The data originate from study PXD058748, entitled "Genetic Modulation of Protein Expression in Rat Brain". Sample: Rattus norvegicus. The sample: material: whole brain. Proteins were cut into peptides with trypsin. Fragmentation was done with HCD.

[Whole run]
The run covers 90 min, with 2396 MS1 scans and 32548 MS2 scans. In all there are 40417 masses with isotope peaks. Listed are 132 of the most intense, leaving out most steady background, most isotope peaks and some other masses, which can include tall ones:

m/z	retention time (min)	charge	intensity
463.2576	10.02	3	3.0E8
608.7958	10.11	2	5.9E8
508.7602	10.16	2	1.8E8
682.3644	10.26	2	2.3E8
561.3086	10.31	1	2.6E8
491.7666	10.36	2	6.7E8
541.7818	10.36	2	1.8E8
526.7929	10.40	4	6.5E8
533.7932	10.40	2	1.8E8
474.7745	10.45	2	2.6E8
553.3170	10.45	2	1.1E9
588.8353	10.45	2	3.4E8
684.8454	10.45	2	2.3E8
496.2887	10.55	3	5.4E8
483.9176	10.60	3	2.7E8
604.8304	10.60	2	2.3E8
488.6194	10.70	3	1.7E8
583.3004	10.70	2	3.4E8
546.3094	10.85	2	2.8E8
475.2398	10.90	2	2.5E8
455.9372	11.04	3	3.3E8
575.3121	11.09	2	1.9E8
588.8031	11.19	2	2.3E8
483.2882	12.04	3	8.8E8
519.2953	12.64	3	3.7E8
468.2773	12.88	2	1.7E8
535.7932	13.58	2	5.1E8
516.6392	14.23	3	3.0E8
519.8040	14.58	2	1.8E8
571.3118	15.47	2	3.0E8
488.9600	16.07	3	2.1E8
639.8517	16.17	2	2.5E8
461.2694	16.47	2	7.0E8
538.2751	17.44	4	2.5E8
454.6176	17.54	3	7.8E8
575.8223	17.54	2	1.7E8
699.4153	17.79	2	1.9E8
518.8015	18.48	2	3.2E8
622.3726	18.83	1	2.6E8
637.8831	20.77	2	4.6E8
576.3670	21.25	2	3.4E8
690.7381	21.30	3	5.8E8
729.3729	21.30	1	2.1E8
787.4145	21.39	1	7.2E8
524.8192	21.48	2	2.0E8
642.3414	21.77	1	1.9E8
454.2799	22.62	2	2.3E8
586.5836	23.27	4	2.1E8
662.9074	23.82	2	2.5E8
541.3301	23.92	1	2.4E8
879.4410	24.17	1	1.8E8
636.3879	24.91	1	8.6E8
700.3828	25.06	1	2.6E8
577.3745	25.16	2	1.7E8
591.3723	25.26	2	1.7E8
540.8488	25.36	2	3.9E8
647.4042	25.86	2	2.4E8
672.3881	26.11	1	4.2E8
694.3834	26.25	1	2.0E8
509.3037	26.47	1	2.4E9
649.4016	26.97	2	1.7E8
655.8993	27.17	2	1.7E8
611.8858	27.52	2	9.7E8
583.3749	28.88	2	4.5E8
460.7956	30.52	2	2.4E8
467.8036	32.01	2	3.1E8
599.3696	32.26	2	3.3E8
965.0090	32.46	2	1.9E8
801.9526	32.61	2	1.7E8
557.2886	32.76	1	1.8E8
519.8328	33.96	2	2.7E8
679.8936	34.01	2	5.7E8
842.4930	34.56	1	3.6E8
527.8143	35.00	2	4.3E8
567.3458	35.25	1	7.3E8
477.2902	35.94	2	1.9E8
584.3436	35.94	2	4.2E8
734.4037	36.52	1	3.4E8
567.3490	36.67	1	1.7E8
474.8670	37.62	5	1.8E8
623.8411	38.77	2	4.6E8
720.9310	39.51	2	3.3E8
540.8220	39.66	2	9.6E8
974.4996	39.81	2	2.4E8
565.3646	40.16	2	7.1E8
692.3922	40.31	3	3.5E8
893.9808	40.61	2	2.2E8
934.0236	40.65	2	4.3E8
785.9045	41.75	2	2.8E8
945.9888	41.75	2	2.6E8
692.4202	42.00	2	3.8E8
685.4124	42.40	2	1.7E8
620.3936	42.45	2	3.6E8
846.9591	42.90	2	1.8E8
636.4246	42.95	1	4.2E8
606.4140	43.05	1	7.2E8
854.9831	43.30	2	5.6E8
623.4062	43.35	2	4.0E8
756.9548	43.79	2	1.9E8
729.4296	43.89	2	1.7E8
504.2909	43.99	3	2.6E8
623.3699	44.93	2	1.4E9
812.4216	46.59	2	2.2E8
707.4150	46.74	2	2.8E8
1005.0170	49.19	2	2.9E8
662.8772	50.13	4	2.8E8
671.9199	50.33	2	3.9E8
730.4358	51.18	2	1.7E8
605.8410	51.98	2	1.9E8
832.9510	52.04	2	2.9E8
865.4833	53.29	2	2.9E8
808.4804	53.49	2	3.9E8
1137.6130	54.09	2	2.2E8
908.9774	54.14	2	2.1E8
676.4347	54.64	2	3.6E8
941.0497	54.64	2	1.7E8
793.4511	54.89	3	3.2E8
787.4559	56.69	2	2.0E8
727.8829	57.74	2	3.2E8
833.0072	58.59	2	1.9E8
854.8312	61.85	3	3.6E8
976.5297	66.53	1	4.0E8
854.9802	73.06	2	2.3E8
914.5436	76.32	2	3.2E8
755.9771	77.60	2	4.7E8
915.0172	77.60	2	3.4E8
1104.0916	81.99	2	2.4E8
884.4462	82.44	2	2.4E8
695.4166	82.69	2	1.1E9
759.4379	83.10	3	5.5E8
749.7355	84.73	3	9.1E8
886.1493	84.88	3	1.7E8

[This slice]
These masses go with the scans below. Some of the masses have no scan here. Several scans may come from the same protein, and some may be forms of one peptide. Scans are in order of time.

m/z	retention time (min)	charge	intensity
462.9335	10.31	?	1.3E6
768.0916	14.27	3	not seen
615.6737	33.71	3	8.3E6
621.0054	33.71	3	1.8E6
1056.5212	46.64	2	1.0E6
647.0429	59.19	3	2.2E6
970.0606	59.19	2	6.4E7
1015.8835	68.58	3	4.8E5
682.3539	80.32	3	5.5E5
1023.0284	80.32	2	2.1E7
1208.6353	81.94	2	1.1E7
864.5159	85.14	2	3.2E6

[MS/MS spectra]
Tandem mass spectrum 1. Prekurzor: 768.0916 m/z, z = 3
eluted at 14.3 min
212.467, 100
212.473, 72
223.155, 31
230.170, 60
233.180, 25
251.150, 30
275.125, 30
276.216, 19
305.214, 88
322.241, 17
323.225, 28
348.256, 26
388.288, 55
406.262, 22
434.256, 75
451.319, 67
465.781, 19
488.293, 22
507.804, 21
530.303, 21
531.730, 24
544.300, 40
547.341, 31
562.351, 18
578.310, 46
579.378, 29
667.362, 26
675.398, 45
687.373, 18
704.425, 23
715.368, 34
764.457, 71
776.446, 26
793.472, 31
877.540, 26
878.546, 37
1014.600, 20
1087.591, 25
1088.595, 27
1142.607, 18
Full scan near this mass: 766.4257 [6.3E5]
Matched peaks: tag ion (305.214), b1+ (434.256), y4+ (764.457), y1+ (451.319), b3+ (675.398), b2+ (547.341), y2+ (579.378), b7-CH4SO+ isotope (1088.595), b4+ (776.446), y5+ (877.540), b7-CH4SO+ (1087.591), a1+ (406.262), y6++ (507.804), y6+ (1014.600), y2-NH3+ (562.351)
ID: (+304.21)-ELQTM(+15.99)VEHHLGQQK(+304.21) (prob. 90%)
Protein: Protein phosphatase 1 regulatory subunit 1A (Ppp1r1a, P19103)

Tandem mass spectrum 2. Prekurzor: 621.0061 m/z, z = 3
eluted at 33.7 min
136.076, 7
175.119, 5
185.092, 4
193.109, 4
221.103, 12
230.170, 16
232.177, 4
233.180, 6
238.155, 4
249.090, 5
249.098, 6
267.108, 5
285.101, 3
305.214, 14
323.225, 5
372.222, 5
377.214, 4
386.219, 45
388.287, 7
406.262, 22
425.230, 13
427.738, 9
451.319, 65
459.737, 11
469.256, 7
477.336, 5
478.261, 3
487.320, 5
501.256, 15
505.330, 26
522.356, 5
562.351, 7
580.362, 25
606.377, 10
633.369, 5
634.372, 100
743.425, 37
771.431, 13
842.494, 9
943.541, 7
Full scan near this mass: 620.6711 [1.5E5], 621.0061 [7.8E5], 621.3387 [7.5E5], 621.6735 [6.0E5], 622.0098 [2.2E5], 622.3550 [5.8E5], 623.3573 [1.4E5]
Matched peaks: b3+ (634.372), y1+ (451.319), b4++ (386.219), y3+ (743.425), b2+ (505.330), y2+ (580.362), b1+ (406.262), b6-H2O++ (501.256), tag ion (305.214), b4+ (771.431), b5++ (459.737), a3+ (606.377), y4+ (842.494), imm(Y) (136.076), y2-H2O+ (562.351), y5+ (943.541), int EH-H2O (249.098), int M(+15.99)T (249.090), int EH (267.108), a2+ (477.336), b2-H2O+ (487.320), b4-H2O++ (377.214), int HM(+15.99) (285.101)
ID: (+304.21)-TVEHM(+15.99)TVYEK(+304.21) (prob. 99%)
Protein: Glycerophosphocholine cholinephosphodiesterase ENPP6 (Enpp6, B0BND0)

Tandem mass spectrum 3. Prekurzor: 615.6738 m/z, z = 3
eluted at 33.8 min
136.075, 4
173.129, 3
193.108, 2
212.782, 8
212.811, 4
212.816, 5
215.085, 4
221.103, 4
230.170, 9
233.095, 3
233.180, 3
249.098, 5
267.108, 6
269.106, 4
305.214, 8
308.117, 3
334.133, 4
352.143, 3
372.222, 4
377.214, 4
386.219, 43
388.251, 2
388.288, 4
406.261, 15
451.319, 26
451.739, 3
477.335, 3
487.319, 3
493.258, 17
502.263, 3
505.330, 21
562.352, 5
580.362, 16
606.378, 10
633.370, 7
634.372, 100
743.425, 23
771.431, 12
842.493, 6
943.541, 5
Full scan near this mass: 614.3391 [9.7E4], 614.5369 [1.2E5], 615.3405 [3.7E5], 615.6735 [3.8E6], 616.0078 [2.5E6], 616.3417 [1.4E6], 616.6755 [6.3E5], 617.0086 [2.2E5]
Relative to scan 2, this peptide measures about 16.00 Da lighter. Recurring here: scan 2's b3+, b4+, b4++, y1+, y2+, y3+, y4+ and y5+. Moved by the same mass, divided by the ion's charge: scan 2's b5++ to 451.739.
Matched peaks: b3+ (634.372), b4++ (386.219), y1+ (451.319), y3+ (743.425), b2+ (505.330), b6-H2O++ (493.258), y2+ (580.362), b1+ (406.261), b4+ (771.431), a3+ (606.378), tag ion (305.214), int EH (267.108), y4+ (842.493), int EH-H2O (249.098), y2-H2O+ (562.352), y5+ (943.541), imm(Y) (136.075), int HM (269.106), b4-H2O++ (377.214), int MT-H2O (215.085), b2-H2O+ (487.319), b5++ (451.739), a2+ (477.335), int MT (233.095), b6++ (502.263)
ID: (+304.21)-TVEHMTVYEK(+304.21) (prob. 99%)
Protein: Glycerophosphocholine cholinephosphodiesterase ENPP6 (Enpp6, B0BND0)

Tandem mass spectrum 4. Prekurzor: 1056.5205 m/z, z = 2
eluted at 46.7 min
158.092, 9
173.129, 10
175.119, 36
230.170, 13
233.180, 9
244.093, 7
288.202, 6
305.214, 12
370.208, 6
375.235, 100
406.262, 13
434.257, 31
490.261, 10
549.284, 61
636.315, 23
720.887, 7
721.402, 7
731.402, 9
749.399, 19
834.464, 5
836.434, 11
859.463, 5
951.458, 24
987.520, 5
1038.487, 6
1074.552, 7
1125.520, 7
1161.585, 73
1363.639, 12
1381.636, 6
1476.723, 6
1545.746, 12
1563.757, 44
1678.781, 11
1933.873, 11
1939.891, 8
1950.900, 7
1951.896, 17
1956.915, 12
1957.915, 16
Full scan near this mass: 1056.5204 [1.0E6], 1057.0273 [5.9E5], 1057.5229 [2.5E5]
Matched peaks: y3+ (375.235), y10+ (1161.585), b2+ (549.284), y14+ (1563.757), y1+ (175.119), b1+ (434.257), b6+ (951.458), b3+ (636.315), b4+ (749.399), a1+ (406.262), y14-H2O+ (1545.746), y12+ (1363.639), tag ion (305.214), y15+ (1678.781), b5+ (836.434), y4+ (490.261), y6+ (731.402), y1-NH3+ (158.092), y9+ (1074.552), b8+ (1125.520), int QD (244.093), a4+ (721.402), y2+ (288.202), b10+ (1381.636), y13+ (1476.723), int QQL (370.208), b7+ (1038.487), y8+ (987.520), y7+ (859.463)
ID: (+304.21)-EDSLSDSSQQLQDSLR (prob. 99%)
Protein: a variant or close relative of ELKS/Rab6-interacting/CAST family member 1 (Erc1, Q811U3)

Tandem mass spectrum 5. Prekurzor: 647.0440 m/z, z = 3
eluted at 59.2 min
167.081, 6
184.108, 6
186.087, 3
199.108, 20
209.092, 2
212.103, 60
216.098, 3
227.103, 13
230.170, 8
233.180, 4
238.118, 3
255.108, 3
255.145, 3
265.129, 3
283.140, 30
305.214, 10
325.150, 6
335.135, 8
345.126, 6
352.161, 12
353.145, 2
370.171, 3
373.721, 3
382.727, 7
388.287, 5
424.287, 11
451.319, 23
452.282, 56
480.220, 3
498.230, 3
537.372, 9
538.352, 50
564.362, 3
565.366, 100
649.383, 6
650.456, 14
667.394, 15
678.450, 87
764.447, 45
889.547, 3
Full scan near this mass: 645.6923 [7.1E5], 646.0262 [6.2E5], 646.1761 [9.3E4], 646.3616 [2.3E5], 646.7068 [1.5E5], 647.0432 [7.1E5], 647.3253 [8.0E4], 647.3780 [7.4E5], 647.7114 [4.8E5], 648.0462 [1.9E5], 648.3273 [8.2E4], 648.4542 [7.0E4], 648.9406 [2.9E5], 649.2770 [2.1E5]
Matched peaks: b2+ (565.366), b3+ (678.450), int PN (212.103), b1+ (452.282), y2+ (538.352), y4+ (764.447), int PNA (283.140), y1+ (451.319), int PE-CO (199.108), y3+ (667.394), a3+ (650.456), int PE (227.103), a1+ (424.287), tag ion (305.214), a2+ (537.372), y4++ (382.727), int PN-CO (184.108), y3-H2O+ (649.383), int PNAS (370.171), b5+ (889.547), int PNASQ (498.230), y4-H2O++ (373.721), int SQ (216.098), int NA (186.087), int PE-H2O (209.092)
ID: (+304.21)-FLIPNASQPESK(+304.21) (prob. 99%)
Protein: 14-3-3 protein zeta/delta (Ywhaz, P63102)

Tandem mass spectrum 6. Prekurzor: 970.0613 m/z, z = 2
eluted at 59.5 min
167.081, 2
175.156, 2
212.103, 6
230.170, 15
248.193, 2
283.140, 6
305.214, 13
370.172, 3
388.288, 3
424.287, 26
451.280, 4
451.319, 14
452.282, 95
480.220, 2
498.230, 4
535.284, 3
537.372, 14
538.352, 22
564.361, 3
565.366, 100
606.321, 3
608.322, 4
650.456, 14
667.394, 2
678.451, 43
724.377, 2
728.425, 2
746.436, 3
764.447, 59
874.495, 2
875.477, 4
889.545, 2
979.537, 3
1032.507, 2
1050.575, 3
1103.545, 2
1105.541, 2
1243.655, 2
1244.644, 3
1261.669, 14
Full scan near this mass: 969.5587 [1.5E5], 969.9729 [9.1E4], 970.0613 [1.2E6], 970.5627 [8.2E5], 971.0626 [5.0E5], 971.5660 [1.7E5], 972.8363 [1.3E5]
The same neutral mass as scan 5, at another charge and at about the same time. Shared peaks include that scan's b1+, b2+, b3+, b5+, y1+, y2+, y3+ and y4+.
Matched peaks: b2+ (565.366), b1+ (452.282), y4+ (764.447), b3+ (678.451), a1+ (424.287), y2+ (538.352), y1+ (451.319), y9+ (1261.669), a3+ (650.456), a2+ (537.372), tag ion (305.214), int PN (212.103), int PNA (283.140), int PNASQ (498.230), y5-NH3+ (875.477), y7+ (1050.575), y4-H2O+ (746.436), y6+ (979.537), int PNAS (370.172), y9-NH3+ (1244.644), y5-H2O+ (874.495), y3+ (667.394), y9-H2O+ (1243.655), b5+ (889.545)
ID: (+304.21)-FLIPNASQPESK(+304.21) (prob. 99%)
Protein: 14-3-3 protein zeta/delta (Ywhaz, P63102)

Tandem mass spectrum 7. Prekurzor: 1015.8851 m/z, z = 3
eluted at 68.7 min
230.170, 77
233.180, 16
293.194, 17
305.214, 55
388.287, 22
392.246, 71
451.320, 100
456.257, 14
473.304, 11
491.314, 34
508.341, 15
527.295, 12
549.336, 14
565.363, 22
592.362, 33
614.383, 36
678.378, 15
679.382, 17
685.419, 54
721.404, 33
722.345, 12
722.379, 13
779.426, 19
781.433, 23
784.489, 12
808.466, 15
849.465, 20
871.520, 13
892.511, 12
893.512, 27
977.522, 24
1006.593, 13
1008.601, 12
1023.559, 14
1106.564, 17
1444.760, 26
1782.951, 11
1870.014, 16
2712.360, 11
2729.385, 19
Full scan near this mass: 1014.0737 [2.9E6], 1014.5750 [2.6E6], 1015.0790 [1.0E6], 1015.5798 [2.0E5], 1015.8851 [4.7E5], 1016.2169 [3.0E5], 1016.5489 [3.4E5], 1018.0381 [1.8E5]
Matched peaks: y1+ (451.320), b1+ (392.246), tag ion (305.214), y3+ (685.419), y2+ (614.383), b2+ (491.314), b3+ (592.362), b4+ (721.404), b7+ (977.522), b5+ (849.465), b8+ (1106.564), y5+ (871.520), y4+ (784.489), b2-H2O+ (473.304)
ID: (+304.21)-SVTEQGAELSNEERNLLSVAYK(+304.21) (prob. 99%)
Protein: 14-3-3 protein zeta/delta (Ywhaz, P63102)

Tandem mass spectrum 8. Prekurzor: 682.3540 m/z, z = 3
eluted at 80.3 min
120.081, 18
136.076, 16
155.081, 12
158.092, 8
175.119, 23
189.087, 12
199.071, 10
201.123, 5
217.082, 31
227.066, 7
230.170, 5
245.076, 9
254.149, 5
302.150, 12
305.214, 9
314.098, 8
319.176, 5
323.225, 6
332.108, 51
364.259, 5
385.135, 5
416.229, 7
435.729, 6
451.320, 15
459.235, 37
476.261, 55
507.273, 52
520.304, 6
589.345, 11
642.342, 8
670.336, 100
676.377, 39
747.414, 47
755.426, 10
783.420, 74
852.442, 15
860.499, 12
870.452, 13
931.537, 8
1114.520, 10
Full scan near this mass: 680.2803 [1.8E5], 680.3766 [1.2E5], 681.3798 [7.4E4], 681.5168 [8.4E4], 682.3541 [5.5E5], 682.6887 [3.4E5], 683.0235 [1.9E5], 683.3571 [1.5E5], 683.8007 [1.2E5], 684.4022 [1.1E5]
Matched peaks: b3+ (670.336), b4+ (783.420), y4+ (476.261), b2+ (507.273), int SED (332.108), y7+ (747.414), y6+ (676.377), y4-NH3+ (459.235), int SE (217.082), y1+ (175.119), imm(F) (120.081), imm(Y) (136.076), b5-H2O+ (852.442), b5+ (870.452), y8+ (860.499), int PGF (302.150), int SE-CO (189.087), int PG (155.081), y5+ (589.345), a4+ (755.426), b7+ (1114.520), int SE-H2O (199.071), tag ion (305.214), int ED (245.076), a3+ (642.342), y1-NH3+ (158.092), int SED-H2O (314.098), y9+ (931.537), int ED-H2O (227.066), int IS (201.123)
ID: (+304.21)-SDYISEDALASLPGFR (prob. 99%)
Protein: Glycerophosphocholine cholinephosphodiesterase ENPP6 (Enpp6, B0BND0)

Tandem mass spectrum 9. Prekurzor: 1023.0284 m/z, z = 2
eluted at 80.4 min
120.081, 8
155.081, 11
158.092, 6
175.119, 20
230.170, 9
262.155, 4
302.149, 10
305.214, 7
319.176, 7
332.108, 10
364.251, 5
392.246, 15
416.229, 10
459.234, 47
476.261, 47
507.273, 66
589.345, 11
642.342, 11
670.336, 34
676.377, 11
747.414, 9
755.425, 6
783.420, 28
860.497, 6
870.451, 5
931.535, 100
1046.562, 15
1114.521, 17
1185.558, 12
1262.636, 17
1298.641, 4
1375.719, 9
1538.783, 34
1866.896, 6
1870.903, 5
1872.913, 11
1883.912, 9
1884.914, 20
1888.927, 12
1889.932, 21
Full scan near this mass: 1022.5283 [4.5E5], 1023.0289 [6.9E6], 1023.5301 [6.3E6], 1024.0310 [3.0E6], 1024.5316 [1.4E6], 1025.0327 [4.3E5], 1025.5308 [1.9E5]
The same neutral mass as scan 8, at another charge and at about the same time. Recurring here: that scan's b7+, y1+, y4+, y5+, y6+, y7+, y8+ and y9+.
Matched peaks: y9+ (931.535), b2+ (507.273), y4+ (476.261), y4-NH3+ (459.234), b3+ (670.336), y14+ (1538.783), b4+ (783.420), y1+ (175.119), b7+ (1114.521), y12+ (1262.636), b1+ (392.246), y10+ (1046.562), b8+ (1185.558), int PG (155.081), y6+ (676.377), y5+ (589.345), a3+ (642.342), int PGF (302.149), int SED (332.108), y7+ (747.414), y13+ (1375.719), imm(F) (120.081), tag ion (305.214), y8+ (860.497), y1-NH3+ (158.092), a4+ (755.425), b5+ (870.451), a1+ (364.251), b9+ (1298.641)
ID: (+304.21)-SDYISEDALASLPGFR (prob. 99%)
Protein: Glycerophosphocholine cholinephosphodiesterase ENPP6 (Enpp6, B0BND0)

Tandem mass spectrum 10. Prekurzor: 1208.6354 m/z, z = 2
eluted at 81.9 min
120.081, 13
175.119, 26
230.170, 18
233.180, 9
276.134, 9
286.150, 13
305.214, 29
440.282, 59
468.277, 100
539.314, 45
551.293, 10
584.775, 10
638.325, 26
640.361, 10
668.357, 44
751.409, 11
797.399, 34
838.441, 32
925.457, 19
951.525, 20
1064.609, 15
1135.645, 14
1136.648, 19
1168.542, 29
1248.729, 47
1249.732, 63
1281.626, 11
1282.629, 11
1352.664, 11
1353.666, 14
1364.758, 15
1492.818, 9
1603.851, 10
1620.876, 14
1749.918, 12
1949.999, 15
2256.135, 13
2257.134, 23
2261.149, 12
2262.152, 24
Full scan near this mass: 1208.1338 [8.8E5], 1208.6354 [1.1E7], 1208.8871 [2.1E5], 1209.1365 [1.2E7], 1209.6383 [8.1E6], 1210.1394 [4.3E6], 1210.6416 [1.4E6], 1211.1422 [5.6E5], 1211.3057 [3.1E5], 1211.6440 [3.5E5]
Matched peaks: b1+ (468.277), y11+ isotope (1249.732), a1+ (440.282), y11+ (1248.729), b2+ (539.314), b3+ (668.357), b4+ (797.399), y7+ (838.441), tag ion (305.214), b7+ (1168.542), y1+ (175.119), y5+ (638.325), y8+ (951.525), b5+ (925.457), y10+ isotope (1136.648), b15-NH3+ (1949.999), y9+ (1064.609), y10+ (1135.645), b9+ isotope (1353.666), y2-NH3+ (286.150), imm(F) (120.081), b8+ isotope (1282.629), b8+ (1281.626), y6+ (751.409), b9+ (1352.664), y4+ (551.293), a3+ (640.361), int FQ (276.134)
ID: (+304.21)-YAEEQQDLALLSISTFQR (prob. 99%)
Protein: AP-3 complex subunit beta (Ap3b2, A0ABK0LE23)

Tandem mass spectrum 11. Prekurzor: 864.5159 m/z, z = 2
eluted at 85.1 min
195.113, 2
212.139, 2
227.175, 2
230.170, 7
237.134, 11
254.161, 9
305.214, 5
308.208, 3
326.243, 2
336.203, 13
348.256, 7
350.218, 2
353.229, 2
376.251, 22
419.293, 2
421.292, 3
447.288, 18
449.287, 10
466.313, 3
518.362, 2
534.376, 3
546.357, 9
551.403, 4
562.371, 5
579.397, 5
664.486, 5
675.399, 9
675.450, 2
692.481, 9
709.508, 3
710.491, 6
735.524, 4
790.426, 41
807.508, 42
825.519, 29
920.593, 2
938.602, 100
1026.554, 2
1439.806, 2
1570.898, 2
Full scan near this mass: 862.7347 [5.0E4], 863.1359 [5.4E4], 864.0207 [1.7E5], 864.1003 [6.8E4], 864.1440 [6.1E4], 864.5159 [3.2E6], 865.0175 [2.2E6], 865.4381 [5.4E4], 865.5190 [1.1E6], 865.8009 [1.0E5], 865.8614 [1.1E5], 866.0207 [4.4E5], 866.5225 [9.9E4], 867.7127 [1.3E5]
Matched peaks: y8+ (938.602), b5+ (790.426), b1+ (376.251), b2+ (447.288), int PRVLLL (692.481), b4+ (675.399), b3+ (546.357), int PR (254.161), a1+ (348.256), int PRVLL (579.397), tag ion (305.214), int PRVL (466.313), a3+ (518.362), int PRV (353.229), a2+ (419.293), int VLL (326.243), b7-NH3+ (1026.554), y8-H2O+ (920.593), int LL (227.175)
ID: (+304.21)-AAVEDPRVLLLDL (prob. 90%)
Protein: Dihydrolipoyllysine-residue succinyltransferase component of 2-oxoglutarate dehydrogenase complex, mitochondrial (Dlst, Q01205)

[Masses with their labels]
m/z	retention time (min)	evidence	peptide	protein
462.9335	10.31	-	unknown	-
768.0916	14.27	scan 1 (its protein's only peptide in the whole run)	(+304.21)-ELQTM(+15.99)VEHHLGQQK(+304.21)	Ppp1r1a (rests on one peptide)
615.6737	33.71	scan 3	(+304.21)-TVEHMTVYEK(+304.21)	Enpp6
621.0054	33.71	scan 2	(+304.21)-TVEHM(+15.99)TVYEK(+304.21)	Enpp6
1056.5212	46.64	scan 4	(+304.21)-EDSLSDSSQQLQDSLR	a variant or close relative of Erc1
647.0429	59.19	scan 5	(+304.21)-FLIPNASQPESK(+304.21)	Ywhaz
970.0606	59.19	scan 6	(+304.21)-FLIPNASQPESK(+304.21)	Ywhaz
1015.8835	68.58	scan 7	(+304.21)-SVTEQGAELSNEERNLLSVAYK(+304.21)	Ywhaz
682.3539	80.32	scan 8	(+304.21)-SDYISEDALASLPGFR	Enpp6
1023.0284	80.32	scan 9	(+304.21)-SDYISEDALASLPGFR	Enpp6
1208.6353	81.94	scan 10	(+304.21)-YAEEQQDLALLSISTFQR	Ap3b2
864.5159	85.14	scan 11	(+304.21)-AAVEDPRVLLLDL	Dlst

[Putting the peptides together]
- Scans 2, 3, 8 and 9: 2 peptides of Glycerophosphocholine cholinephosphodiesterase ENPP6 (Enpp6, B0BND0). These scans cover residues 36-51 and 292-301 of its 440 residues.
- Scans 5, 6 and 7: 2 peptides of 14-3-3 protein zeta/delta (Ywhaz, P63102). These scans cover residues 28-49 and 104-115 of its 245 residues.